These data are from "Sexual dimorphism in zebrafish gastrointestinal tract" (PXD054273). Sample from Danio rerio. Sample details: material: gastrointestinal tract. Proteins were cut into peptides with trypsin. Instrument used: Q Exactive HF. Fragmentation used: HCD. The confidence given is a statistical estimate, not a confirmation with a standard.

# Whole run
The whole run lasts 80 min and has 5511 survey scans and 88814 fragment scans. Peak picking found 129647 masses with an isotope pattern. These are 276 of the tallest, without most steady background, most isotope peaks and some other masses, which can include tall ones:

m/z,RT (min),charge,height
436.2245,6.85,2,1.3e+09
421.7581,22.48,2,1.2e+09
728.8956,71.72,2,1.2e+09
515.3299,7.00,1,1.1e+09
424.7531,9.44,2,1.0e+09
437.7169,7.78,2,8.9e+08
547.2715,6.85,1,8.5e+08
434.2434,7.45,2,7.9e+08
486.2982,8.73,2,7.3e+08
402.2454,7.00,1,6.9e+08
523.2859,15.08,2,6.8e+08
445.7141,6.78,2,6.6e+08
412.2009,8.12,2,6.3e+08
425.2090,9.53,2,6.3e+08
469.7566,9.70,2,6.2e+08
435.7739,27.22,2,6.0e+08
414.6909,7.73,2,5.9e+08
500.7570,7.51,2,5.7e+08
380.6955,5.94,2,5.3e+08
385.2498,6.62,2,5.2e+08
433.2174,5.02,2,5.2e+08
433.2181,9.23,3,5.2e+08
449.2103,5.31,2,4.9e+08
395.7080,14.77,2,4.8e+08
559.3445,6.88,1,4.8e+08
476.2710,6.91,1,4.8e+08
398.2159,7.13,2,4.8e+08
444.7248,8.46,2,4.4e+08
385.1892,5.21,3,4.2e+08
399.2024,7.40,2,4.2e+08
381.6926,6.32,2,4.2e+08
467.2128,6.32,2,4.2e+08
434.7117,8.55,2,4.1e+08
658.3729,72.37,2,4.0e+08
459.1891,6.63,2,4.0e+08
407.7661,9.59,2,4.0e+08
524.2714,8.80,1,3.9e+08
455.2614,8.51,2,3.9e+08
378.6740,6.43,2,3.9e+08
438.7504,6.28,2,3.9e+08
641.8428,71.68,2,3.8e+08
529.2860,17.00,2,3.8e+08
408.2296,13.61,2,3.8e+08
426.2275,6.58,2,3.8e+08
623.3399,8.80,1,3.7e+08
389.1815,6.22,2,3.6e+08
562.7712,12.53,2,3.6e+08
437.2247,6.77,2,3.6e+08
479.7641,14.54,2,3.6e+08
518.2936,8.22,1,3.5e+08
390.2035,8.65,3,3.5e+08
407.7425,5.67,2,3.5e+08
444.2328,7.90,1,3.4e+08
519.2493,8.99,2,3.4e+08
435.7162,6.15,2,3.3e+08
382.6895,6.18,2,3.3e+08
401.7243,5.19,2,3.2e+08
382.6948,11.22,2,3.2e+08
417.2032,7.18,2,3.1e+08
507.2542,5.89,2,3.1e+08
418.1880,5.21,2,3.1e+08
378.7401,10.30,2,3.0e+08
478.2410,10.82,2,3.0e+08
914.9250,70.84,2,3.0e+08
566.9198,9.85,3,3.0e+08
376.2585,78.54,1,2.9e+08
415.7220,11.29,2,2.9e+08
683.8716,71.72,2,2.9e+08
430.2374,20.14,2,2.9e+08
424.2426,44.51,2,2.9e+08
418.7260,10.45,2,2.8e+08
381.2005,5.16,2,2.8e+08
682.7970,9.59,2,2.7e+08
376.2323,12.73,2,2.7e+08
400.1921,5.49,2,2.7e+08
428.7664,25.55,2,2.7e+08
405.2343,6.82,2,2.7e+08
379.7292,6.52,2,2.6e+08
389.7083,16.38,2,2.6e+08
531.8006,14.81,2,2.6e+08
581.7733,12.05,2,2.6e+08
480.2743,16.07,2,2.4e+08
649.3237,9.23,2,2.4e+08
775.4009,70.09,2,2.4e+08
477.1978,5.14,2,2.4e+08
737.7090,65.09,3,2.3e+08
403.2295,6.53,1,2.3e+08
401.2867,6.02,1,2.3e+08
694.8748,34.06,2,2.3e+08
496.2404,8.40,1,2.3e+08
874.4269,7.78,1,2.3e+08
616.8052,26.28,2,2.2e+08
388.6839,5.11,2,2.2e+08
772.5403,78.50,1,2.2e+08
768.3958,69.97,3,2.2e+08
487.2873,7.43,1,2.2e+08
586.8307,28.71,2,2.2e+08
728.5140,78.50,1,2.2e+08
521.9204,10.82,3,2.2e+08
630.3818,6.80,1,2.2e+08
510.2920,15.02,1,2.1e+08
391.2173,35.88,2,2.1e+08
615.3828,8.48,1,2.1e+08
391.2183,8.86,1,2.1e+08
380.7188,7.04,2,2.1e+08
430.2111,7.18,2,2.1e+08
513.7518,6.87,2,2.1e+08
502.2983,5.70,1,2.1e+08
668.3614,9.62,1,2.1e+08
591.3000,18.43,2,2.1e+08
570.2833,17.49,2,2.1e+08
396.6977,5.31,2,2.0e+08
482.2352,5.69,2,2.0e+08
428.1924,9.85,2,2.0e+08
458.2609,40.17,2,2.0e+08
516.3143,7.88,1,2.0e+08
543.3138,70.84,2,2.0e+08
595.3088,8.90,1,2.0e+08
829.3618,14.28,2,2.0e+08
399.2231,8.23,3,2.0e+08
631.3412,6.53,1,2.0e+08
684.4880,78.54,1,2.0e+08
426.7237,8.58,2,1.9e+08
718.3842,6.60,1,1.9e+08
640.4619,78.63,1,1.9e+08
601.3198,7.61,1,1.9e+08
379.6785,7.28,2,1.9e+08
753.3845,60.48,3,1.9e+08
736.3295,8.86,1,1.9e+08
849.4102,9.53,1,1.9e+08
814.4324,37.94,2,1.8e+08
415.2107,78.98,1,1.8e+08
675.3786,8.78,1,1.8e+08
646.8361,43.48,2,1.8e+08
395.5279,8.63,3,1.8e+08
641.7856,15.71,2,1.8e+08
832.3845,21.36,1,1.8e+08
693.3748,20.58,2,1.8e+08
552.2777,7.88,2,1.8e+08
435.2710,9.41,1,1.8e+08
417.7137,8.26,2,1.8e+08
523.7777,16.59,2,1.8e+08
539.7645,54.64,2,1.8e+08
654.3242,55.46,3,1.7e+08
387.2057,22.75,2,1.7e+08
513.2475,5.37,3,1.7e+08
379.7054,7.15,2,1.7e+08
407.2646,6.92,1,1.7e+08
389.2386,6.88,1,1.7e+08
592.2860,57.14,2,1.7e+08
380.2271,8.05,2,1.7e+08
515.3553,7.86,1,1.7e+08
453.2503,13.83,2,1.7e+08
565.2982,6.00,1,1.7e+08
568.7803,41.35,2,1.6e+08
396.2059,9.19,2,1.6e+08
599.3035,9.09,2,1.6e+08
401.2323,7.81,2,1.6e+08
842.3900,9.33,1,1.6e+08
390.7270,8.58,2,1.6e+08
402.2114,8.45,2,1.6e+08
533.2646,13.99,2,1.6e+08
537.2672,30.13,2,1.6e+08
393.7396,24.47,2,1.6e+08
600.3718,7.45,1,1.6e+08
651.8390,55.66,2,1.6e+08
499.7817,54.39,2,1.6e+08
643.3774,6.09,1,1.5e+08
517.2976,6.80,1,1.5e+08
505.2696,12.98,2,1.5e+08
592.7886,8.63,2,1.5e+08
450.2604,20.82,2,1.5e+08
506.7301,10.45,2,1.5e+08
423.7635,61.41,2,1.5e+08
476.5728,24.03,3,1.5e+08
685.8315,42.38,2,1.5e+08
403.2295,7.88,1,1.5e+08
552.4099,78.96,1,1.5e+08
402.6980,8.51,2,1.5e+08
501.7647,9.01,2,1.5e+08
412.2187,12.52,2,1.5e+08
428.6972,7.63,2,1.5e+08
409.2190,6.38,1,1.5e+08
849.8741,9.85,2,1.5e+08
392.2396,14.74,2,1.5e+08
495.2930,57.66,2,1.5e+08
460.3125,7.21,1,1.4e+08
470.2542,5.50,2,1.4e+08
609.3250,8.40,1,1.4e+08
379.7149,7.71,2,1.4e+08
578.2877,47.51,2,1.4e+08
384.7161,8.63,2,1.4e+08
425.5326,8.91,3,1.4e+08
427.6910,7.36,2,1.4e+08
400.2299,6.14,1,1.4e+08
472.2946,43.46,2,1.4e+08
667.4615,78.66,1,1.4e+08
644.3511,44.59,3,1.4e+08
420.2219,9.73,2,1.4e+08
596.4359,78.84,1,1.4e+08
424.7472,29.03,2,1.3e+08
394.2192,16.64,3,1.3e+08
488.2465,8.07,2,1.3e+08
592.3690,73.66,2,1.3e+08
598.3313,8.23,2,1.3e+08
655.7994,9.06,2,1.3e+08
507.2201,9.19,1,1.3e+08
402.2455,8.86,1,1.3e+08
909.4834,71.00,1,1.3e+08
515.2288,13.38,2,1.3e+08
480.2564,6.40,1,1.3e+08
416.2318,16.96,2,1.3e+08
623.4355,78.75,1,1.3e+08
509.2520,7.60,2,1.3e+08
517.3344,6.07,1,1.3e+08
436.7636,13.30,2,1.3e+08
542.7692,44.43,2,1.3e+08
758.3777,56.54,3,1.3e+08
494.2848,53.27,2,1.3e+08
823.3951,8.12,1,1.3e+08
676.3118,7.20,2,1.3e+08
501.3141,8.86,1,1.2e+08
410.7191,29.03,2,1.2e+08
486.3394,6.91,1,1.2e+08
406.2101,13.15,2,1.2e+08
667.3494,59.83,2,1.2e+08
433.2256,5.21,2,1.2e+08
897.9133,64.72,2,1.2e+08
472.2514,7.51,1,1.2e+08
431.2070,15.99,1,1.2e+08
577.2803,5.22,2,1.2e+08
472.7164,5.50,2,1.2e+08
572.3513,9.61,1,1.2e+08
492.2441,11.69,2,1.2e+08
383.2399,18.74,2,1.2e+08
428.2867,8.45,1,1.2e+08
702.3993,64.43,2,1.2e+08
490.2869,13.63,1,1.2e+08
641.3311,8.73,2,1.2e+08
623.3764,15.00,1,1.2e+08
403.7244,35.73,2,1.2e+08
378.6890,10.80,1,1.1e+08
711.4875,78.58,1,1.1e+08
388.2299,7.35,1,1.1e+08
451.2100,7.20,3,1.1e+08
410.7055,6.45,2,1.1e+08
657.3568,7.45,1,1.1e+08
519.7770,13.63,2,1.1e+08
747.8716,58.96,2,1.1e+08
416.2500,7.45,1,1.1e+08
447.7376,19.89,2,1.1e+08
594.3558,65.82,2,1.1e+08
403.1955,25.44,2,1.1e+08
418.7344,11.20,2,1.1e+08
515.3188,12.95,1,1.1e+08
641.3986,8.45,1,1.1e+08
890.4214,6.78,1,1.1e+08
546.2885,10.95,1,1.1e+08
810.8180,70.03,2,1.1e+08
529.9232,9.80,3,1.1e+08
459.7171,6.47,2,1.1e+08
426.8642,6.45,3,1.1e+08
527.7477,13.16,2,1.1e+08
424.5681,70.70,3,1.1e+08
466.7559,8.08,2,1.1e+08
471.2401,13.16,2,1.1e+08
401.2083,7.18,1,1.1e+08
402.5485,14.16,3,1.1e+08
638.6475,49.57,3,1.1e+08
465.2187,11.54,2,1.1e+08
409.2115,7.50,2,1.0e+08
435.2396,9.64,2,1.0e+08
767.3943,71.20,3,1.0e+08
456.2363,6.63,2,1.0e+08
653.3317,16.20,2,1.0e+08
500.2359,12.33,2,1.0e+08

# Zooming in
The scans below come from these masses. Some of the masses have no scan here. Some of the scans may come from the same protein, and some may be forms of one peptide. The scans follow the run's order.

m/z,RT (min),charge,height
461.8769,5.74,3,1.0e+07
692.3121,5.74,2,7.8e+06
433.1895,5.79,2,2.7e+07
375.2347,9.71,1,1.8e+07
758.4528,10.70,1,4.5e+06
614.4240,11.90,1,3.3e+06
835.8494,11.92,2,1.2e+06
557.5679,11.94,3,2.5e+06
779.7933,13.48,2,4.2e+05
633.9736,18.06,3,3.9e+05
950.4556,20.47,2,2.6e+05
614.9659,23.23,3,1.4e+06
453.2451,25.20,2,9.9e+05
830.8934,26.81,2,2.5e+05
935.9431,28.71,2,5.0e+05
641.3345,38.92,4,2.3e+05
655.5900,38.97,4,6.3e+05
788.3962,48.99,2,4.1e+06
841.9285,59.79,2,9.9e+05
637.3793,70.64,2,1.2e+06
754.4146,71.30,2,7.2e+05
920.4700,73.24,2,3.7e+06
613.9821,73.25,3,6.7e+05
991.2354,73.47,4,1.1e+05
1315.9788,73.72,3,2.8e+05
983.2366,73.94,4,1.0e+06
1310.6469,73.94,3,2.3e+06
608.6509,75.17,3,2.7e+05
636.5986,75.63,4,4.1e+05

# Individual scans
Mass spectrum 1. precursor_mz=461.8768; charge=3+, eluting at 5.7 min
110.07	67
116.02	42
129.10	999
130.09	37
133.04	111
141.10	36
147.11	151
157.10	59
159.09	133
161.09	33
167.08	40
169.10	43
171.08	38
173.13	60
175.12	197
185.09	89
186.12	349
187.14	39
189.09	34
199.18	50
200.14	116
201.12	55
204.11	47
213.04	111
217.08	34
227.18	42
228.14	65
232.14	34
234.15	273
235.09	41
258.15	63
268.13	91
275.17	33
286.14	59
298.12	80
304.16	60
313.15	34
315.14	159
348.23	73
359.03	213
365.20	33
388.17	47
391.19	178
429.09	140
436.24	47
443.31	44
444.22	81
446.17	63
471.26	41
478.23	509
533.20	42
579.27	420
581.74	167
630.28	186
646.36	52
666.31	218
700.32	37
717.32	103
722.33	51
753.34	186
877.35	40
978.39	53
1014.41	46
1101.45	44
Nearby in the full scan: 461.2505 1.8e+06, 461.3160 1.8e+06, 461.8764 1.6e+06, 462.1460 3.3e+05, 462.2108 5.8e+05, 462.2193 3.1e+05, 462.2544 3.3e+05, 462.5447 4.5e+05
Fragment ions:
y1+ +R: 175.12
y2+ +E: 304.16
y3+ +S: 391.19
y4+ +S: 478.23
y5+ +T: 579.27
y6+ +S: 666.31
y7+ +S: 753.34
y9+ +TC[Carbamidomethyl]: 1014.41
y10+ +S: 1101.45
b2+ +GK: 186.12
b5+ +PST: 471.26
b2-NH3+: 169.10
b7-H2O+: 700.32
internal PST-H2O: 268.13
internal PST: 286.14
internal PSTC[Carbamidomethyl]: 446.17
internal PSTC[Carbamidomethyl]S: 533.20
imm(C(cam)): 133.04
First choice: GKPSTC[Carbamidomethyl]SSTSSER (confidence 0.99)
From: Disintegrin and metalloproteinase domain-containing protein 10 (adam10a, A0A1D5NT24)

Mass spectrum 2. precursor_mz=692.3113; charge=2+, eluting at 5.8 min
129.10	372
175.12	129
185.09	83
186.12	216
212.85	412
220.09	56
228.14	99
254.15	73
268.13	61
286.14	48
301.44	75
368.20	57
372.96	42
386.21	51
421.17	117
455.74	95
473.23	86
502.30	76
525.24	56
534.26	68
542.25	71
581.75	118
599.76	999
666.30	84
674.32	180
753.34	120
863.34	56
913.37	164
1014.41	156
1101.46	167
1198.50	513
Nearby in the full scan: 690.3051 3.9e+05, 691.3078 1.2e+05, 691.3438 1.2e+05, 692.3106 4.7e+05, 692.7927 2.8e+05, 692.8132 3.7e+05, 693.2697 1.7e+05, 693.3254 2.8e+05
The same neutral mass as scan 1, at another charge and at about the same time. Recurring here: scan 1's b2+, y1+, y6+, y7+, y9+ and y10+.
Fragment ions:
y1+ +R: 175.12
y6+: 666.30
y7+ +S: 753.34
y8+ +C[Carbamidomethyl]: 913.37
y9+ +T: 1014.41
y10+ +S: 1101.46
y11+ +P: 1198.50
y11++: 599.76
b2+ +GK: 186.12
internal PS: 185.09
internal PST-H2O: 268.13
internal PST: 286.14
First choice: GKPSTC[Carbamidomethyl]SSTSSER (confidence 0.99)
From: Disintegrin and metalloproteinase domain-containing protein 10 (adam10a, A0A1D5NT24)

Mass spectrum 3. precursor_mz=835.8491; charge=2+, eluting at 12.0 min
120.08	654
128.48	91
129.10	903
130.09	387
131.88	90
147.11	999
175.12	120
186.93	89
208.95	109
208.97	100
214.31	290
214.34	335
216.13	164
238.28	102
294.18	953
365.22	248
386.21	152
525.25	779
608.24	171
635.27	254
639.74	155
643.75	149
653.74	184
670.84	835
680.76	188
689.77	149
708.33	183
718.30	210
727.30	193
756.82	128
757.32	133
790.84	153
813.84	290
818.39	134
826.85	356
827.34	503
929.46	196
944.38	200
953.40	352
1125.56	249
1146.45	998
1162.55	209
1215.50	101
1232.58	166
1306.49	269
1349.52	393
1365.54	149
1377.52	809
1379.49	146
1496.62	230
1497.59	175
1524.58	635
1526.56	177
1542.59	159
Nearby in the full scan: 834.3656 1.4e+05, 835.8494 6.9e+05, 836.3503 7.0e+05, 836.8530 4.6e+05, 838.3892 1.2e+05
Fragment ions:
y1+ +K: 147.11
y2+ +F: 294.18
y3+ +A: 365.22
y4+ +C[Carbamidomethyl]: 525.25
y6+ +SD: 727.30
y8+ +PE: 953.40
y10++ +C[Carbamidomethyl]R: 635.27
y12++ +NE: 756.82
b6+: 718.30
b8+ +PE: 944.38
b10+ +SD: 1146.45
b11+ +C[Carbamidomethyl]: 1306.49
b11++: 653.74
b12+ +A: 1377.52
b13+ +F: 1524.58
y1-H2O+: 129.10
y1-NH3+: 130.09
b12-NH3++: 680.76
a12+: 1349.52
precursor-H2O++: 826.85
precursor-NH3++: 827.34
imm(F): 120.08
y12++ isotope: 757.32
First choice: TGNEC[Carbamidomethyl]RPESDC[Carbamidomethyl]AFK (confidence 0.99)
From: Disintegrin and metalloproteinase domain-containing protein 10 (adam10a, A0A1D5NT24)

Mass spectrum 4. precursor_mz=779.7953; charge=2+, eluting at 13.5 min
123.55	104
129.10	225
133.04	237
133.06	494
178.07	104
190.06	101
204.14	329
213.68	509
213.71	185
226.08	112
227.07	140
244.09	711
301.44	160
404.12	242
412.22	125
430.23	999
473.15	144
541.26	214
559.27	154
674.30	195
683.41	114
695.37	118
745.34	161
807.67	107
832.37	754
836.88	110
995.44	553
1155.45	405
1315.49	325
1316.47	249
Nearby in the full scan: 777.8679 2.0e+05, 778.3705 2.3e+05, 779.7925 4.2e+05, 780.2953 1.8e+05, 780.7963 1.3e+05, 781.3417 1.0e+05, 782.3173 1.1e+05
Fragment ions:
y2+ +GK: 204.14
y4+ +PE: 430.23
y5+ +E: 559.27
y6+ +D: 674.30
y7+ +A: 745.34
y8+ +S: 832.37
y9+ +Y: 995.44
y10+ +C[Carbamidomethyl]: 1155.45
y11+ +C[Carbamidomethyl]: 1315.49
b2+ +DQ: 244.09
b3+ +C[Carbamidomethyl]: 404.12
y1-H2O+: 129.10
y4-H2O+: 412.22
y5-H2O+: 541.26
b2-H2O+: 226.08
b2-NH3+: 227.07
imm(C(cam)): 133.04
First choice: DQC[Carbamidomethyl]C[Carbamidomethyl]YSADEPEGK (confidence 0.99)
From: Disintegrin and metalloproteinase domain-containing protein 10 (adam10a, A0A1D5NT24)

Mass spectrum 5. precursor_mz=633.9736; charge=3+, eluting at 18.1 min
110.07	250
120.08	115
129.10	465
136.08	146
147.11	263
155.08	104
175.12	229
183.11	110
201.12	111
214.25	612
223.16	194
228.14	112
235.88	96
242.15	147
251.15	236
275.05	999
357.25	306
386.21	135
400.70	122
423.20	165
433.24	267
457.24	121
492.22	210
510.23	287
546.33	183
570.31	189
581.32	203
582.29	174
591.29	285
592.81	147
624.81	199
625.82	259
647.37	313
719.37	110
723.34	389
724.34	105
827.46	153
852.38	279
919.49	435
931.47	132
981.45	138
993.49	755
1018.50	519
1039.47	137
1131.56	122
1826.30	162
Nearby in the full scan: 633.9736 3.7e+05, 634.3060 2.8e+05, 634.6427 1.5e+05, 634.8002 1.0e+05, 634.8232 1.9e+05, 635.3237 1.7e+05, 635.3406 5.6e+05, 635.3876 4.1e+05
Fragment ions:
y1+ +K: 147.11
y4+ +SAQ: 433.24
y5+ +I: 546.33
y6+ +T: 647.37
y9+ +GSQ: 919.49
b3+ +H[Carbamidomethyl]DL: 423.20
b4+ +S: 510.23
b6+ +VN: 723.34
b7+ +E: 852.38
b8+ +E: 981.45
y1-H2O+: 129.10
b4-H2O+: 492.22
b5-H2O+: 591.29
imm(H): 110.07
First choice: H[Carbamidomethyl]DLSVNEEGSQTISAQK (confidence 0.35) or [Carbamidomethyl]-HDLSVNEEGSQTISAQK (confidence 0.20) or HD[Carbamidomethyl]LSVNEEGSQTISAQK (confidence 0.15)
From: Ela3l protein (ela3l, Q504D4), if the peptide is right

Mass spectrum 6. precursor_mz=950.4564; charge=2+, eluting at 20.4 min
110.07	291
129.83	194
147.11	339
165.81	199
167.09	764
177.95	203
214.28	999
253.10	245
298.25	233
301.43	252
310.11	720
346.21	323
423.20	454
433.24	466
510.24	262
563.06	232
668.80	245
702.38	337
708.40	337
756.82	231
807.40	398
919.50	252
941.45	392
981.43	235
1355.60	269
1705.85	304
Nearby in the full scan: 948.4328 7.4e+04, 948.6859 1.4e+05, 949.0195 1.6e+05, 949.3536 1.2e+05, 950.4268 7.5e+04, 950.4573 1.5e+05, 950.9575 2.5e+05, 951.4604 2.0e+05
Fragment ions:
y1+ +K: 147.11
y3+ +AQ: 346.21
y4+ +S: 433.24
b2+ +H[Carbamidomethyl]D: 310.11
b3+ +L: 423.20
b4+ +S: 510.24
b8+: 981.43
b12-H2O++: 668.80
a1+: 167.09
precursor-H2O++: 941.45
imm(H): 110.07
First choice: H[Carbamidomethyl]DLSVNEEGSQTISAQK (confidence 0.45) or HD[Carbamidomethyl]LSVNEEGSQTISAQK (confidence 0.15) or [Carbamidomethyl]-HDLSVNEEGSQTISAQK (confidence 0.10)
From: Ela3l protein (ela3l, Q504D4), if the peptide is right

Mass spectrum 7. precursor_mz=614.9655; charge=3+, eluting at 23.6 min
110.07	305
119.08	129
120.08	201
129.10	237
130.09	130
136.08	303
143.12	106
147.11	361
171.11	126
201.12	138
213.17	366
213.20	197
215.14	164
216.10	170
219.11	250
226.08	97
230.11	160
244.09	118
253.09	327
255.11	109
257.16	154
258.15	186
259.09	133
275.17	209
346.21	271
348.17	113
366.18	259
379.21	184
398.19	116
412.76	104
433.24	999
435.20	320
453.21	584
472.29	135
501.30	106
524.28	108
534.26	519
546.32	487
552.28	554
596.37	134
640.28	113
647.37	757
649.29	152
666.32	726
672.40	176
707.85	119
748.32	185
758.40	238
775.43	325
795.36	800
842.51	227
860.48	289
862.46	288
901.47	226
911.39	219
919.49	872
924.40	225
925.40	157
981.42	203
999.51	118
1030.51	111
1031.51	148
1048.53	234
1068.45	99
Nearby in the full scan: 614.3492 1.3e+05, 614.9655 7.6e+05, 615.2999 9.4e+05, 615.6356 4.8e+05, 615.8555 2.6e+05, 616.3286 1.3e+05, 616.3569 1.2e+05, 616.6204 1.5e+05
Fragment ions:
y1+ +K: 147.11
y2+ +Q: 275.17
y3+ +A: 346.21
y4+ +S: 433.24
y5+ +I: 546.32
y6+ +T: 647.37
y7+ +Q: 775.43
y8+ +S: 862.46
y9+ +G: 919.49
y10+ +E: 1048.53
b2+ +HD: 253.09
b3+ +L: 366.18
b4+ +S: 453.21
b5+ +V: 552.28
b6+ +N: 666.32
b7+ +E: 795.36
b7++: 398.19
b8+ +E: 924.40
b9+ +G: 981.42
b10+ +S: 1068.45
b12++ +QT: 649.29
y1-H2O+: 129.10
y1-NH3+: 130.09
y2-H2O+: 257.16
y2-NH3+: 258.15
y7-NH3+: 758.40
y7-H2O++: 379.21
y9-H2O+: 901.47
y10-H2O+: 1030.51
y10-NH3+: 1031.51
b3-H2O+: 348.17
b4-H2O+: 435.20
b5-H2O+: 534.26
b12-H2O++: 640.28
a5+: 524.28
internal LS: 201.12
internal TI: 215.14
internal SQ: 216.10
internal NE-H2O: 226.08
internal QT: 230.11
internal NE: 244.09
internal EE: 259.09
imm(H): 110.07
First choice: HDLSVNEEGSQTISAQK (confidence 0.99)
From: Ela3l protein (ela3l, Q504D4)

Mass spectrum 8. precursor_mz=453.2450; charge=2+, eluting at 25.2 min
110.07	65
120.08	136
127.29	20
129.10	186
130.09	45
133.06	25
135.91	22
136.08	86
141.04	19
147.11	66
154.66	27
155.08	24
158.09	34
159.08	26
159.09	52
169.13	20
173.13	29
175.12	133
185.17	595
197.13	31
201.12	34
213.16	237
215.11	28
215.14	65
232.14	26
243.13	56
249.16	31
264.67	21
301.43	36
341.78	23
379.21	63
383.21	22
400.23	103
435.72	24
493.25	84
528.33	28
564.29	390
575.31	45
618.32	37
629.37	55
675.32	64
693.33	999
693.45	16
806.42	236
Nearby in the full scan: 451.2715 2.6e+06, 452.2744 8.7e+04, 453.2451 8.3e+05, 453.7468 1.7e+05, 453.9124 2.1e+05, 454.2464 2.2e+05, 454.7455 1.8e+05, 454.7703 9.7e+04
Fragment ions:
y1+ +R: 175.12
y2+ +G: 232.14
y3+ +F: 379.21
y4+ +N: 493.25
y5+ +A: 564.29
y6+ +E: 693.33
y7+ +L: 806.42
b2+ +VL: 213.16
y1-NH3+: 158.09
y2-NH3+: 215.11
y6-H2O+: 675.32
a2+: 185.17
internal LE-CO: 215.14
internal LE: 243.13
imm(F): 120.08
First choice: VLEANFGR (confidence 0.99)
From: L-rhamnose-binding lectin CSL3 isoform X1 (LOC103909700, A0AC58IMA5)

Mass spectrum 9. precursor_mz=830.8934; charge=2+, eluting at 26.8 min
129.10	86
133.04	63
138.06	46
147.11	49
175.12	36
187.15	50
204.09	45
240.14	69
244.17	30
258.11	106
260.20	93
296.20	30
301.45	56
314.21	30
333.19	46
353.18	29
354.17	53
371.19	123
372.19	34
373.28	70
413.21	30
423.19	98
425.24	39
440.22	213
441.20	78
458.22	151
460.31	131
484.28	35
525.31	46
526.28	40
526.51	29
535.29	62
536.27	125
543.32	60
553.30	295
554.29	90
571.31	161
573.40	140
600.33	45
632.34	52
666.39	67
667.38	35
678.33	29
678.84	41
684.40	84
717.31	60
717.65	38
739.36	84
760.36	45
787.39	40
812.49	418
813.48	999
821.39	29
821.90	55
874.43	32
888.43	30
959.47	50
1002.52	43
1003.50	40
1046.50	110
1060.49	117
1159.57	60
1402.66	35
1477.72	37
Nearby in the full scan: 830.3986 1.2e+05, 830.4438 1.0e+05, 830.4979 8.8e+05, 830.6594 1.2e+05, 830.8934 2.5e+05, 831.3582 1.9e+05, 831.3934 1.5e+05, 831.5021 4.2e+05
Fragment ions:
y1+ +K: 147.11
y2+ +P: 244.17
y7+: 760.36
y8+ +Q: 888.43
y9+ +A: 959.47
y10+ +S: 1046.50
y11+ +L: 1159.57
y1-H2O+: 129.10
precursor-H2O++: 821.90
imm(C(cam)): 133.04
First choice: GLC[Carbamidomethyl]NGLSAQC[Carbamidomethyl]PASTPK (confidence 0.90)
From: Disintegrin and metalloproteinase domain-containing protein 10 (adam10a, A0A1D5NT24)

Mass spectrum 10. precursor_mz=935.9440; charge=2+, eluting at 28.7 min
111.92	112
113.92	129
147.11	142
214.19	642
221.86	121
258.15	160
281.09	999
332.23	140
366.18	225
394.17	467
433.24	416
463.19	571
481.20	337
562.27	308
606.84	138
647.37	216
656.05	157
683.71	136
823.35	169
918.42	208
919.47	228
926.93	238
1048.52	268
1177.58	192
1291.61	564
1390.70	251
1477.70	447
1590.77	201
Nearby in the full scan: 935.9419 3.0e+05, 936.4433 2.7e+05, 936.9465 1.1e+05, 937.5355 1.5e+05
Against scan 7, this peptide measures about 28.00 Da heavier. Recurring here: scan 7's y1+, y4+, y6+, y9+ and y10+. Moved by the same mass: scan 7's b2+ to 281.09, b3+ to 394.17, b4+ to 481.20, b7+ to 823.35.
Fragment ions:
y1+ +K: 147.11
y4+ +SAQ: 433.24
y6+ +TI: 647.37
y9+ +GSQ: 919.47
y10+ +E: 1048.52
y11+ +E: 1177.58
y12+ +N: 1291.61
y13+ +V: 1390.70
y14+ +S: 1477.70
y15+ +L: 1590.77
b2+ +[Formyl]-HD: 281.09
b3+ +L: 394.17
b4+ +S: 481.20
b7+ +VNE: 823.35
y2-NH3+: 258.15
b4-H2O+: 463.19
b5-H2O+: 562.27
a3+: 366.18
precursor-H2O++: 926.93
First choice: [Formyl]-HDLSVNEEGSQTISAQK (confidence 0.90)
From: Ela3l protein (ela3l, Q504D4)

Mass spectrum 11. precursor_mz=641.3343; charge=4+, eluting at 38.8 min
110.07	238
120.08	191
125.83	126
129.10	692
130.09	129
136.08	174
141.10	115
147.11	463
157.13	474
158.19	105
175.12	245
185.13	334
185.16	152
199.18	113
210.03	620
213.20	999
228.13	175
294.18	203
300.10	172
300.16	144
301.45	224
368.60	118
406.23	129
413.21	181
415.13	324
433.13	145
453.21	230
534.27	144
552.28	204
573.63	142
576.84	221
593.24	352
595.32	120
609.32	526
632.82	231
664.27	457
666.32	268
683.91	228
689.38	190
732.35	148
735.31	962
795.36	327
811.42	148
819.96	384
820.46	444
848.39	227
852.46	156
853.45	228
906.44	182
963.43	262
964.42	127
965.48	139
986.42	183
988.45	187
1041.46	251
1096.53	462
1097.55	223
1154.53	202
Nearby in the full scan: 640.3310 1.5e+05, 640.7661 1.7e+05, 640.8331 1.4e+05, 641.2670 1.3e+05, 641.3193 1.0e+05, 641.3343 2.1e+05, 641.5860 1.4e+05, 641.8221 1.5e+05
Compared with scan 7, the neutral mass is about 719.43 Da heavier. The peaks in common include that scan's b4+, b5+, b6+, b7+ and y1+.
Fragment ions:
y1+ +K: 147.11
y3+ +HE: 413.21
y10++: 576.84
y12++ +TI: 683.91
y15++ +GSQ: 819.96
b4+: 453.21
b5+ +V: 552.28
b6+ +N: 666.32
b7+ +E: 795.36
y1-H2O+: 129.10
y1-NH3+: 130.09
b5-H2O+: 534.27
b9-H2O+: 963.43
b9-NH3+: 964.42
imm(H): 110.07
y15++ isotope: 820.46
First choice: HDLSVNEEGSQTISAQKIIVHEK (confidence 0.90)
From: Ela3l protein (ela3l, Q504D4)

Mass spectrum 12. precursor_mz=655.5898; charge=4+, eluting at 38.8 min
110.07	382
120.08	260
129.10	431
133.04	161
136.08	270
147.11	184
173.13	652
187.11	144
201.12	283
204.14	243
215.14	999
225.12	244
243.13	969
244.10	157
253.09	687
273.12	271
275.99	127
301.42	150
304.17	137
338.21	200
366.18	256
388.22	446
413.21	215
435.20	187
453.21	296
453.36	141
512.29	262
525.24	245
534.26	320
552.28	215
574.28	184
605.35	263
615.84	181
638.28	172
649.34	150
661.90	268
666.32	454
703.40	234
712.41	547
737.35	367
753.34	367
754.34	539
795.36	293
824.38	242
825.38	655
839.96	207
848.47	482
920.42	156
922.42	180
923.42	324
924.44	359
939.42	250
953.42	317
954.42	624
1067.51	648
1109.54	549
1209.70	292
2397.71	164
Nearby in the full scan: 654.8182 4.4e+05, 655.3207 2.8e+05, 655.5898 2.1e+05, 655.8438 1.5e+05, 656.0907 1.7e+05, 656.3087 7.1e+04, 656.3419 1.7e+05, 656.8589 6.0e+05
Relative to scan 11, this peptide measures about 57.02 Da heavier. Recurring here: scan 11's b4+, b5+, b6+, b7+, y1+ and y3+. Moved by the same mass, divided by the ion's charge: scan 11's y10++ to 605.35, y12++ to 712.41, y15++ to 848.47.
Fragment ions:
y1+ +K: 147.11
y3+ +HE: 413.21
y10+: 1209.70
y10++: 605.35
y11++ +I: 661.90
y12++ +T: 712.41
y15++ +GSQ: 848.47
b2+ +HD: 253.09
b3+ +L: 366.18
b4+ +S: 453.21
b5+ +V: 552.28
b6+ +N: 666.32
b7+ +E: 795.36
y1-H2O+: 129.10
y12-H2O++: 703.40
y15-NH3++: 839.96
b4-H2O+: 435.20
b5-H2O+: 534.26
internal GSQ: 273.12
imm(H): 110.07
First choice: HDLSVNEEGSQTISAQK[Carbamidomethyl]IIVHEK (confidence 0.60) or HDLSVNEEGSQTISAQKIIVH[Carbamidomethyl]EK (confidence 0.05)
From: Ela3l protein (ela3l, Q504D4), if the peptide is right

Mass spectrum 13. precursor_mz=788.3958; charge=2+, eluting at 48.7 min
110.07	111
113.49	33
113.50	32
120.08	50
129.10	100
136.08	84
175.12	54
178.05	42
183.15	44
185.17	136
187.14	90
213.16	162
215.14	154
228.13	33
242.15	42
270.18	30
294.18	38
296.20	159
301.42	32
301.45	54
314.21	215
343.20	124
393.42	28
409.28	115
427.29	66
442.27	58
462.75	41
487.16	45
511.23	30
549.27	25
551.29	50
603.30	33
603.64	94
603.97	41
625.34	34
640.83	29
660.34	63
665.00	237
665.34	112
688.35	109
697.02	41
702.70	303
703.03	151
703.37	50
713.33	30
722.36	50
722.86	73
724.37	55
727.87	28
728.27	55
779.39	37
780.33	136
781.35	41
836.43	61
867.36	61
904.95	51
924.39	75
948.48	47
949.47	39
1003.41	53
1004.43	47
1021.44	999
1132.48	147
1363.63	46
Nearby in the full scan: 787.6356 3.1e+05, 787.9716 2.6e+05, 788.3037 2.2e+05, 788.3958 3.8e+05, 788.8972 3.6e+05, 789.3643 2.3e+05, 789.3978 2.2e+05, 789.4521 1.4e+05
Fragment ions:
y2+ +FK: 294.18
y6+: 780.33
y7+ +S: 867.36
y8+ +G: 924.39
y9+ +P: 1021.44
y9++: 511.23
y12+ +TLQ: 1363.63
b2+ +VI: 213.16
b3+ +T: 314.21
b4+ +L: 427.29
y1-H2O+: 129.10
y9-H2O+: 1003.41
y9-NH3+: 1004.43
y10-NH3+: 1132.48
b3-H2O+: 296.20
b4-H2O+: 409.28
a2+: 185.17
precursor-H2O++: 779.39
internal IT-CO: 187.14
internal IT: 215.14
internal LQ: 242.15
internal TLQ: 343.20
imm(F): 120.08
First choice: VITLQPGSPC[Carbamidomethyl]NDFK (confidence 0.99)
From: Disintegrin and metalloproteinase domain-containing protein 10 (adam10a, A0A1D5NT24)

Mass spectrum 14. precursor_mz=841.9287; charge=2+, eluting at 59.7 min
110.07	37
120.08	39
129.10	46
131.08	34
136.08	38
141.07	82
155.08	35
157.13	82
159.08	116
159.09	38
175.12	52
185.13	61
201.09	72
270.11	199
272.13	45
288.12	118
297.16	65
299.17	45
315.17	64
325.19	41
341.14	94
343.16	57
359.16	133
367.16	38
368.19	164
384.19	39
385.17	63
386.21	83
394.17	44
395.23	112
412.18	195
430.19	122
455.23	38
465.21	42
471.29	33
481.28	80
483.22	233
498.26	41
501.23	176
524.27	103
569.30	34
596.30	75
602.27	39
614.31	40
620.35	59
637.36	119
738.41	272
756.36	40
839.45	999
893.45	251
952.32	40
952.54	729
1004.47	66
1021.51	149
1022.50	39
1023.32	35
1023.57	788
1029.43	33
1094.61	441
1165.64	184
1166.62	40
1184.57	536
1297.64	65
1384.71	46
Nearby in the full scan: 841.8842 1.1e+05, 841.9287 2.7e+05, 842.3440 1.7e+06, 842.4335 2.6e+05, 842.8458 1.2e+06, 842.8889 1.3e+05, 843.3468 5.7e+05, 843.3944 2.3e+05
Fragment ions:
y1+ +R: 175.12
y5+: 620.35
y8+ +GTD: 893.45
y9+ +Q: 1021.51
y10+ +Y: 1184.57
b2+ +AI: 185.13
b3+ +N: 299.17
b4+ +S: 386.21
b4-H2O+: 368.19
b5-H2O+: 481.28
a2+: 157.13
internal INS-H2O: 297.16
internal INS: 315.17
imm(F): 120.08
imm(Y): 136.08
First choice: AINSIYQGTDFQGIR (confidence 0.98)
From: Disintegrin and metalloproteinase domain-containing protein 10 (adam10a, A0A1D5NT24)

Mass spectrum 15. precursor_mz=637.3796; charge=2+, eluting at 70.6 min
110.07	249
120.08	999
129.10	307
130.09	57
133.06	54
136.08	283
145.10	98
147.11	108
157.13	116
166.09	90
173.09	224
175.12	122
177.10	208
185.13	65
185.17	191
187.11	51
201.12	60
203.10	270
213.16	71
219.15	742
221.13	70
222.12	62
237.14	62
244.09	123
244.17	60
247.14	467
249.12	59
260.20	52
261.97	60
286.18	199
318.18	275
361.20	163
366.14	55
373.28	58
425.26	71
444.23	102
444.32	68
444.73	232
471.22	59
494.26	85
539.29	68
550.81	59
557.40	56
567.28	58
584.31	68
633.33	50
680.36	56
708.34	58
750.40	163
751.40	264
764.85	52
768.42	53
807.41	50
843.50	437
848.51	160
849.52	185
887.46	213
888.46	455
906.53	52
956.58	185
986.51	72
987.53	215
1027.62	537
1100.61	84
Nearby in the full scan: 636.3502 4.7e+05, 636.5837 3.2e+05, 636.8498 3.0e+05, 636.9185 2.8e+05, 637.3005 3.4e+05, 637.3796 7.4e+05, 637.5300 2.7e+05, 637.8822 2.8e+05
Fragment ions:
y1+ +K: 147.11
y2+ +I: 260.20
y3+ +L: 373.28
y4+ +A: 444.32
y5+ +I: 557.40
y8+ +GND: 843.50
y9+ +L: 956.58
y10+ +A: 1027.62
b2+ +FV: 247.14
b3+ +A: 318.18
y1-H2O+: 129.10
y1-NH3+: 130.09
a2+: 219.15
imm(F): 120.08
First choice: FVALGNDIALIK (confidence 0.99)
From: Ela3l protein (ela3l, Q504D4)

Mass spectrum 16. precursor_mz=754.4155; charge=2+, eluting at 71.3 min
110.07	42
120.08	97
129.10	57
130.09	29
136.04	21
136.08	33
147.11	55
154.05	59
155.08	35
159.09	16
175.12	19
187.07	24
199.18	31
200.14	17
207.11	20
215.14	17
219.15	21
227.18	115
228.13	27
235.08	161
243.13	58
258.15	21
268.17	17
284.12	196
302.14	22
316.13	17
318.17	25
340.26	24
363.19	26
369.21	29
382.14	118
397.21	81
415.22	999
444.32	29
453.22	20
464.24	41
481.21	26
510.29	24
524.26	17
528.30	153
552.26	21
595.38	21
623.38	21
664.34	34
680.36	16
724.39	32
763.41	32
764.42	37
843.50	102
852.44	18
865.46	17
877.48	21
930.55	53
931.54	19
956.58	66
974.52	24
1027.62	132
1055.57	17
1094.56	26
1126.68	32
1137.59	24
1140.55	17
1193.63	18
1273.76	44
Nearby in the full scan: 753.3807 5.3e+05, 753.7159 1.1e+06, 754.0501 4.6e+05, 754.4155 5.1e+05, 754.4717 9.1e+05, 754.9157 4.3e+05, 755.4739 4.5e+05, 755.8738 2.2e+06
Relative to scan 15, this peptide measures about 234.07 Da heavier. The peaks in common include that scan's y1+, y4+, y8+, y9+ and y10+. Moved by the same mass: scan 15's b2+ to 481.21 (b4+ here).
Fragment ions:
y1+ +K: 147.11
y4+ +ALI: 444.32
y8+: 843.50
y9+ +L: 956.58
y10+ +A: 1027.62
y11+ +V: 1126.68
y12+ +F: 1273.76
b2+ +SM[Oxidation]: 235.08
b3+ +F: 382.14
b4+ +V: 481.21
y1-H2O+: 129.10
y1-NH3+: 130.09
a4+: 453.22
imm(F): 120.08
First choice: SM[Oxidation]FVALGNDIALIK (confidence 0.99)
From: Ela3l protein (ela3l, Q504D4)

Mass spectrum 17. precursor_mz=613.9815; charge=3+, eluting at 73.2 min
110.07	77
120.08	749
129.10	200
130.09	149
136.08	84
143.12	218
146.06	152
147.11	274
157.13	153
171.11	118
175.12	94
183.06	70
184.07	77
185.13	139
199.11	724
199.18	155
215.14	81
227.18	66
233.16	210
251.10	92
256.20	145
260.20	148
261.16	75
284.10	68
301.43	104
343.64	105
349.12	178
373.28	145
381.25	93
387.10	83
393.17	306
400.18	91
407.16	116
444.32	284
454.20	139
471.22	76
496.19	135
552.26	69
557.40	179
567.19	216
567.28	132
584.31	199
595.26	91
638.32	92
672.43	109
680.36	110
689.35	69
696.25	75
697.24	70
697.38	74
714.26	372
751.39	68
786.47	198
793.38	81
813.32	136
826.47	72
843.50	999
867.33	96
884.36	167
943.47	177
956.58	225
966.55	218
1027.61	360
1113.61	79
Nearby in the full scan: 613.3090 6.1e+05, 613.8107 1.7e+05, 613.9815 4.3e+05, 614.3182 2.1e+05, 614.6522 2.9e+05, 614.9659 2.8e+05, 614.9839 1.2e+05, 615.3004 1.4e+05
Relative to scan 16, the neutral mass is about 332.11 Da heavier. The peaks in common include that scan's y1+, y4+, y8+, y9+ and y10+. Moved by the same mass: scan 16's b2+ to 567.19 (b4+ here), b3+ to 714.26 (b5+ here), b4+ to 813.32 (b6+ here).
Fragment ions:
y1+ +K: 147.11
y2+ +I: 260.20
y3+ +L: 373.28
y4+ +A: 444.32
y5+ +I: 557.40
y6+ +D: 672.43
y7+ +N: 786.47
y8+ +G: 843.50
y9+ +L: 956.58
y10+ +A: 1027.61
b4+: 567.19
b5+ +F: 714.26
b6+ +V: 813.32
b7+ +A: 884.36
y1-H2O+: 129.10
y1-NH3+: 130.09
y8-NH3+: 826.47
b5-H2O+: 696.25
b7-NH3+: 867.33
internal VA-CO: 143.12
internal AL-CO: 157.13
internal VA: 171.11
internal AL: 185.13
internal LI-CO: 199.18
internal LI: 227.18
internal NSM[Oxidation]: 349.12
internal LGND: 400.18
internal NSM[Oxidation]F: 496.19
imm(F): 120.08
First choice: W[Dioxidation]NSM[Oxidation]FVALGNDIALIK (confidence 0.85)
From: Ela3l protein (ela3l, Q504D4)

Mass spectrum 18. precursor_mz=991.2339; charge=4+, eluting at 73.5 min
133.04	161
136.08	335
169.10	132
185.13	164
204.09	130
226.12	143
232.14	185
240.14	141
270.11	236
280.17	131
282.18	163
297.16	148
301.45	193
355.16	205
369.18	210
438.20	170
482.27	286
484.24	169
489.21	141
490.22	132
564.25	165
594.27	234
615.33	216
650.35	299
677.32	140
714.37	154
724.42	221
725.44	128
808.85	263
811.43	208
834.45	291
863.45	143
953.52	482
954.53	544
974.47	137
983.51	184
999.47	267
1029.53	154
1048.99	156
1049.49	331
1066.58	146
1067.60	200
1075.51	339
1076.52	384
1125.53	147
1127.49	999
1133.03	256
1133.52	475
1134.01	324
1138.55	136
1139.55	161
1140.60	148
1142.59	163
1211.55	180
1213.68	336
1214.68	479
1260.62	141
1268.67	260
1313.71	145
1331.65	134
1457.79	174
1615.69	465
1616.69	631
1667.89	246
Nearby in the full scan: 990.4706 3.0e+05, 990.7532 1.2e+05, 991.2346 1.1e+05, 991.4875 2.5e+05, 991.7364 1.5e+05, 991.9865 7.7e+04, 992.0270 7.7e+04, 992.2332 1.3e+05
Fragment ions:
y2+ +GR: 232.14
y5+ +SGW[Dioxidation]: 594.27
y9+: 1127.49
y9++: 564.25
y13+: 1615.69
y18++: 1048.99
y20++ +PA: 1133.03
b2+ +LA: 185.13
b7+: 724.42
b11+: 1140.60
b12+ +Q: 1268.67
y19-H2O++: 1075.51
internal APG: 226.12
internal PGD: 270.11
internal PGDV: 369.18
internal PAPGD: 438.20
internal PGDVL: 482.27
internal PNNY: 489.21
imm(C(cam)): 133.04
imm(Y): 136.08
y18++ isotope: 1049.49
y20++ isotope: 1133.52
y13+ isotope: 1616.69
First choice: LAEPVTLSDTIQLGC[Carbamidomethyl]VPAPGDVLPNNYPC[Carbamidomethyl]YISGW[Dioxidation]GR (confidence 0.40)
From: Ela3l protein (ela3l, Q504D4), if the peptide is right

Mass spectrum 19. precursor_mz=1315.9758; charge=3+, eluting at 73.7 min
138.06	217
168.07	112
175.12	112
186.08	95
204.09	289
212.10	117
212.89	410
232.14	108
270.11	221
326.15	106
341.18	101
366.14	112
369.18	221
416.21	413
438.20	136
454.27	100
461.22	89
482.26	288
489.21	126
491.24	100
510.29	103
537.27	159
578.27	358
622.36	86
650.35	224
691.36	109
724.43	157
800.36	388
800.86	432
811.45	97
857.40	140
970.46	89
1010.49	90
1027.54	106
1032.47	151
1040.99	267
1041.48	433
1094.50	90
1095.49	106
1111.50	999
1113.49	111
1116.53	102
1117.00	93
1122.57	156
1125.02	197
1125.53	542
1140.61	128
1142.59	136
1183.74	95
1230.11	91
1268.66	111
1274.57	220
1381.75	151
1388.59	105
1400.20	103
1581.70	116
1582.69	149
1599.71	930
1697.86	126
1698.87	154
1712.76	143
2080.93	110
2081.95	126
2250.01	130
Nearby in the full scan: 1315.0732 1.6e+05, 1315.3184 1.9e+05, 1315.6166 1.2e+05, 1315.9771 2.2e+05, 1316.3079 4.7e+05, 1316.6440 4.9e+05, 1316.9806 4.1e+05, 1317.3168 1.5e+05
Fragment ions:
y1+ +R: 175.12
y2+ +G: 232.14
y4+ +GW[Oxidation]: 491.24
y5+ +S: 578.27
y6+ +I: 691.36
y9+ +PC[Carbamidomethyl]Y: 1111.50
y10+ +Y: 1274.57
y11+ +N: 1388.59
y13+ +PN: 1599.71
y13++: 800.36
y14+ +L: 1712.76
y18+: 2080.93
y18++: 1040.99
y20++ +PA: 1125.02
b5+: 510.29
b7+ +TL: 724.43
b8+ +S: 811.45
b10+ +DT: 1027.54
b11+ +I: 1140.61
b12+ +Q: 1268.66
b13+ +L: 1381.75
b16+ +GC[Carbamidomethyl]V: 1697.86
y3-H2O+: 416.21
y13-H2O+: 1581.70
y13-NH3+: 1582.69
y18-NH3++: 1032.47
y20-NH3++: 1116.53
internal PN: 212.10
internal PGD: 270.11
internal PNN: 326.15
internal PGDV: 369.18
internal PAPGD: 438.20
internal PGDVL: 482.26
internal PNNY: 489.21
internal PAPGDV: 537.27
y13++ isotope: 800.86
y18++ isotope: 1041.48
b16+ isotope: 1698.87
First choice: LAEPVTLSDTIQLGC[Carbamidomethyl]VPAPGDVLPNNYPC[Carbamidomethyl]YISGW[Oxidation]GR (confidence 0.75)
From: Ela3l protein (ela3l, Q504D4), if the peptide is right

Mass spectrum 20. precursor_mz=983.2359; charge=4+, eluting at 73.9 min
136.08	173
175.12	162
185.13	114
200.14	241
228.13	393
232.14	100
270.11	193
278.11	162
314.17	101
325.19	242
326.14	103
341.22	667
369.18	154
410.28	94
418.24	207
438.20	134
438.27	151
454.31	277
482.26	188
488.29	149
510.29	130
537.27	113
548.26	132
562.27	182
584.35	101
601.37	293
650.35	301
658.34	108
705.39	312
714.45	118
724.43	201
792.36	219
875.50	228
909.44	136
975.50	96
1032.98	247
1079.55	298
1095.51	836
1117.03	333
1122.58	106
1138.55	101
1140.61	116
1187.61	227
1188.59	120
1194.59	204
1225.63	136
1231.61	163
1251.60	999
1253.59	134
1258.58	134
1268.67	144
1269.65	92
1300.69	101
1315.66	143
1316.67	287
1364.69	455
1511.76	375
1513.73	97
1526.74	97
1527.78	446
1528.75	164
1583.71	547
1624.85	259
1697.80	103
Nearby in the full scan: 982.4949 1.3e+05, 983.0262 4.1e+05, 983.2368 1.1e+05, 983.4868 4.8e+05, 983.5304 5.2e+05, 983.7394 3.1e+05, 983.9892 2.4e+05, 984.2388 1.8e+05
Fragment ions:
y1+ +R: 175.12
y2+ +G: 232.14
y5+ +SGW: 562.27
y9+: 1095.51
y9++: 548.26
y10+ +Y: 1258.58
y13+ +PNN: 1583.71
y13++: 792.36
y18++: 1032.98
y20++ +PA: 1117.03
b2+ +LA: 185.13
b3+ +E: 314.17
b5+ +PV: 510.29
b7+ +TL: 724.43
b11+: 1140.61
b12+ +Q: 1268.67
y6-NH3+: 658.34
internal PGD: 270.11
internal LPN: 325.19
internal PNN: 326.14
internal PGDV: 369.18
internal PAPGD: 438.20
internal PGDVL: 482.26
internal PAPGDV: 537.27
imm(Y): 136.08
First choice: LAEPVTLSDTIQLGC[Carbamidomethyl]VPAPGDVLPNNYPC[Carbamidomethyl]YISGWGR (confidence 0.90)
From: Ela3l protein (ela3l, Q504D4)
Likely also present: NLILFLGDGM[Oxidation]GISTVTAAR/2 at m/z 983.03, with b2+ 228.13, b3+ 341.22, y4+ 418.24, b5+ 601.37, y7+ 705.39, b6+ 714.45, y9+ 875.50, y11+ 1079.55, y12+ 1194.59, y13+ 1251.60, y14+ 1364.69, y15+ 1511.76

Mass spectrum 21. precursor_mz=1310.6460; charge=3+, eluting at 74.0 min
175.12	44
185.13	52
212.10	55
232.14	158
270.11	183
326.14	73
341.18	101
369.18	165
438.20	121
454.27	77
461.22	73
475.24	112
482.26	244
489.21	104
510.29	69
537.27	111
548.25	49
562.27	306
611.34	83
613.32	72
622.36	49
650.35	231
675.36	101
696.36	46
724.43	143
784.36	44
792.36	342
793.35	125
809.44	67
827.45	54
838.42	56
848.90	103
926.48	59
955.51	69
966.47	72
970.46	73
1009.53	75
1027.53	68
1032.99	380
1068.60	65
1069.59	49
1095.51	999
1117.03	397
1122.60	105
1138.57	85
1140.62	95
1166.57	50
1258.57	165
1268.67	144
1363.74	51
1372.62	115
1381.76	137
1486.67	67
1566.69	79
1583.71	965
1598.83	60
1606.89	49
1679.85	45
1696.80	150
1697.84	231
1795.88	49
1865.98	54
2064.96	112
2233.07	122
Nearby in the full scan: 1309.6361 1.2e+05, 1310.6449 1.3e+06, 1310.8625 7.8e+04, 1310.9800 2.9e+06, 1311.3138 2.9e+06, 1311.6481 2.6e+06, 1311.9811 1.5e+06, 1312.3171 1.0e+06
The same neutral mass as scan 20, at another charge and at about the same time. The peaks in common include that scan's y5+, y9+, y9++, y10+, y13+, y13++, y18++ and y20++.
Fragment ions:
y1+ +R: 175.12
y2+ +G: 232.14
y4+ +GW: 475.24
y5+ +S: 562.27
y6+ +I: 675.36
y7+ +Y: 838.42
y9+ +PC[Carbamidomethyl]: 1095.51
y9++: 548.25
y10+ +Y: 1258.57
y11+ +N: 1372.62
y12+ +N: 1486.67
y13+ +P: 1583.71
y13++: 792.36
y14+ +L: 1696.80
y14++: 848.90
y15+ +V: 1795.88
y18+ +PGD: 2064.96
y18++: 1032.99
y20+ +PA: 2233.07
y20++: 1117.03
y21++ +V: 1166.57
b2+ +LA: 185.13
b5+ +EPV: 510.29
b6+ +T: 611.34
b7+ +L: 724.43
b9+ +SD: 926.48
b10+ +T: 1027.53
b11+ +I: 1140.62
b12+ +Q: 1268.67
b13+ +L: 1381.76
b15+ +GC[Carbamidomethyl]: 1598.83
b18+ +VPA: 1865.98
y13-NH3+: 1566.69
b10-H2O+: 1009.53
b11-H2O+: 1122.60
b13-H2O+: 1363.74
internal PN: 212.10
internal PGD: 270.11
internal PNN: 326.14
internal PGDV: 369.18
internal PAPGD: 438.20
internal PGDVL: 482.26
internal PNNY: 489.21
internal PAPGDV: 537.27
internal PVTLSD: 613.32
First choice: LAEPVTLSDTIQLGC[Carbamidomethyl]VPAPGDVLPNNYPC[Carbamidomethyl]YISGWGR (confidence 0.99)
From: Ela3l protein (ela3l, Q504D4)

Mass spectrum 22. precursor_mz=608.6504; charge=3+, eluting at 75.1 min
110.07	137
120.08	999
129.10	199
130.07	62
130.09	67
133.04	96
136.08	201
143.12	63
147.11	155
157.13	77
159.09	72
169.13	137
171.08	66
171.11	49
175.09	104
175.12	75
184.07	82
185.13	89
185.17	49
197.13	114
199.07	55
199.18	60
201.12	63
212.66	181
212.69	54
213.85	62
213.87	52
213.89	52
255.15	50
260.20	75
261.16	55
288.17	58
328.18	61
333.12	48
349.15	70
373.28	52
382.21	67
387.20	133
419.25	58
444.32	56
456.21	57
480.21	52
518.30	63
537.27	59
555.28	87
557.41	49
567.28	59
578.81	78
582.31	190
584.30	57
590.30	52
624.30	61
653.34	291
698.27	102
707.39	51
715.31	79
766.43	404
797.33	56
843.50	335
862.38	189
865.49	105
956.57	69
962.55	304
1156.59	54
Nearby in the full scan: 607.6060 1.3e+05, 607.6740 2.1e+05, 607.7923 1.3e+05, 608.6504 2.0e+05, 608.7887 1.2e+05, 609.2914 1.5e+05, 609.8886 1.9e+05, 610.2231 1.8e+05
Against scan 17, the neutral mass is about 15.99 Da lighter. The peaks in common include scan 17's y1+, y2+, y3+, y4+, y5+, y8+ and y9+. Shifted by that mass: scan 17's b5+ to 698.27, b6+ to 797.33.
Fragment ions:
y1+ +K: 147.11
y2+ +I: 260.20
y3+ +L: 373.28
y4+ +A: 444.32
y5+ +I: 557.41
y8+ +GND: 843.50
y9+ +L: 956.57
b2+ +W[Dioxidation]N: 333.12
b5+ +SMF: 698.27
b6+ +V: 797.33
y1-H2O+: 129.10
y1-NH3+: 130.09
imm(F): 120.08
imm(W): 159.09
First choice: W[Dioxidation]NSMFVALGNDIALIK (confidence 0.80) or WNSM[Dioxidation]FVALGNDIALIK (confidence 0.05)
From: Ela3l protein (ela3l, Q504D4)

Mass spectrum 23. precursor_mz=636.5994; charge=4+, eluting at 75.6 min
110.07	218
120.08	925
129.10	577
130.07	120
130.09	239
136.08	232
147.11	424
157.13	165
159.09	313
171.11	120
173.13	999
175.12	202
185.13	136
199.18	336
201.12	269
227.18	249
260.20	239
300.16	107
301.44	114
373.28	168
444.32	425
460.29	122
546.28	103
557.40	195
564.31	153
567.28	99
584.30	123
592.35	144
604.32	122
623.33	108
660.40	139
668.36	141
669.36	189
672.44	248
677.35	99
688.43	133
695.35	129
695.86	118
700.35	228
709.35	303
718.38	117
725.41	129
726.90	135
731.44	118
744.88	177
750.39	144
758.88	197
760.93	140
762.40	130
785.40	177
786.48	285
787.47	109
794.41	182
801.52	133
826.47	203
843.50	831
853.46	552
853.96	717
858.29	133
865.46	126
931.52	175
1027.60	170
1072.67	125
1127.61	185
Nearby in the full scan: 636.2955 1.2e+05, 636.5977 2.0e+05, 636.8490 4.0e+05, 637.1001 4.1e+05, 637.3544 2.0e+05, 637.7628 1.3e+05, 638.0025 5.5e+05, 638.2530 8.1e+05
Against scan 17, this peptide measures about 703.45 Da heavier. Shared peaks include that scan's y2+, y3+, y4+, y5+, y6+, y7+, y8+ and y10+.
Fragment ions:
y1+ +K: 147.11
y2+ +I: 260.20
y3+ +L: 373.28
y4+ +A: 444.32
y5+ +I: 557.40
y6+ +D: 672.44
y7+ +N: 786.48
y8+ +G: 843.50
y10+ +AL: 1027.60
y14++: 762.40
b2+ +II: 227.18
b5+ +VHE: 592.35
b11++: 709.35
b12++ +V: 758.88
b13++ +A: 794.41
y1-H2O+: 129.10
y1-NH3+: 130.09
y8-NH3+: 826.47
b11-H2O++: 700.35
b13-H2O++: 785.40
a2+: 199.18
internal AL-CO: 157.13
internal VA: 171.11
internal AL: 185.13
internal DIA: 300.16
imm(H): 110.07
imm(F): 120.08
imm(W): 159.09
First choice: IIVHEKWNSM[Dioxidation]FVALGNDIALIK (confidence 0.50) or IIVHEKW[Dioxidation]NSMFVALGNDIALIK (confidence 0.35)
From: Ela3l protein (ela3l, Q504D4)

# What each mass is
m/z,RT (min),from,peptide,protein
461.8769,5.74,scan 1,GKPSTC[Carbamidomethyl]SSTSSER,adam10a
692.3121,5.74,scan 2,GKPSTC[Carbamidomethyl]SSTSSER,adam10a
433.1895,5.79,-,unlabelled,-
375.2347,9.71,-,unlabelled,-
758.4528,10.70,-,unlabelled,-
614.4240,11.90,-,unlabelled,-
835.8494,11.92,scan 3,TGNEC[Carbamidomethyl]RPESDC[Carbamidomethyl]AFK,adam10a
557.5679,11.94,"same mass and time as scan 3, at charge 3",TGNEC[Carbamidomethyl]RPESDC[Carbamidomethyl]AFK,adam10a
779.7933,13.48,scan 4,DQC[Carbamidomethyl]C[Carbamidomethyl]YSADEPEGK,adam10a
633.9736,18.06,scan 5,H[Carbamidomethyl]DLSVNEEGSQTISAQK (only a guess),"ela3l, if the peptide is right"
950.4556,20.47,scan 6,H[Carbamidomethyl]DLSVNEEGSQTISAQK (only a guess),"ela3l, if the peptide is right"
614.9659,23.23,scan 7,HDLSVNEEGSQTISAQK,ela3l
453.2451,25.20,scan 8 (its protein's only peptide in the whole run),VLEANFGR,L-rhamnose-binding lectin CSL3 isoform X1 (A0AC58IMA5) (rests on one peptide)
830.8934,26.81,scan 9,GLC[Carbamidomethyl]NGLSAQC[Carbamidomethyl]PASTPK,adam10a
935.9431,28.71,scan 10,[Formyl]-HDLSVNEEGSQTISAQK,ela3l
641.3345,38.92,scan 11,HDLSVNEEGSQTISAQKIIVHEK,ela3l
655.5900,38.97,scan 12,HDLSVNEEGSQTISAQK[Carbamidomethyl]IIVHEK (uncertain),"ela3l, if the peptide is right"
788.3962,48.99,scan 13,VITLQPGSPC[Carbamidomethyl]NDFK,adam10a
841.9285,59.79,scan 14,AINSIYQGTDFQGIR,adam10a
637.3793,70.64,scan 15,FVALGNDIALIK,ela3l
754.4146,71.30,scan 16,SM[Oxidation]FVALGNDIALIK,ela3l
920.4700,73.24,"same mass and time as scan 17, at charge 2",W[Dioxidation]NSM[Oxidation]FVALGNDIALIK,ela3l
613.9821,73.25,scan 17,W[Dioxidation]NSM[Oxidation]FVALGNDIALIK,ela3l
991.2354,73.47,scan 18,LAEPVTLSDTIQLGC[Carbamidomethyl]VPAPGDVLPNNYPC[Carbamidomethyl]YISGW[Dioxidation]GR (only a guess),"ela3l, if the peptide is right"
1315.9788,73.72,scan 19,LAEPVTLSDTIQLGC[Carbamidomethyl]VPAPGDVLPNNYPC[Carbamidomethyl]YISGW[Oxidation]GR (uncertain),"ela3l, if the peptide is right"
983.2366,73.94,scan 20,LAEPVTLSDTIQLGC[Carbamidomethyl]VPAPGDVLPNNYPC[Carbamidomethyl]YISGWGR,ela3l
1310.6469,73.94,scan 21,LAEPVTLSDTIQLGC[Carbamidomethyl]VPAPGDVLPNNYPC[Carbamidomethyl]YISGWGR,ela3l
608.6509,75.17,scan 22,W[Dioxidation]NSMFVALGNDIALIK (site uncertain),ela3l
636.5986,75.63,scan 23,IIVHEKWNSM[Dioxidation]FVALGNDIALIK (site uncertain),ela3l

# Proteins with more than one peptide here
- Scans 1, 2, 3, 4, 9, 13 and 14: 6 peptides of Disintegrin and metalloproteinase domain-containing protein 10 (adam10a, A0A1D5NT24). These scans cover residues 259-273, 488-500, 532-561, 614-626 and 635-648 of its 763 residues.
- Scans 7, 10, 11, 15, 16, 17, 20, 21, 22 and 23: 7 peptides of Ela3l protein (ela3l, Q504D4). These scans cover residues 20-94 of its 201 residues. Scans 5, 6, 12, 18 and 19 may belong here too.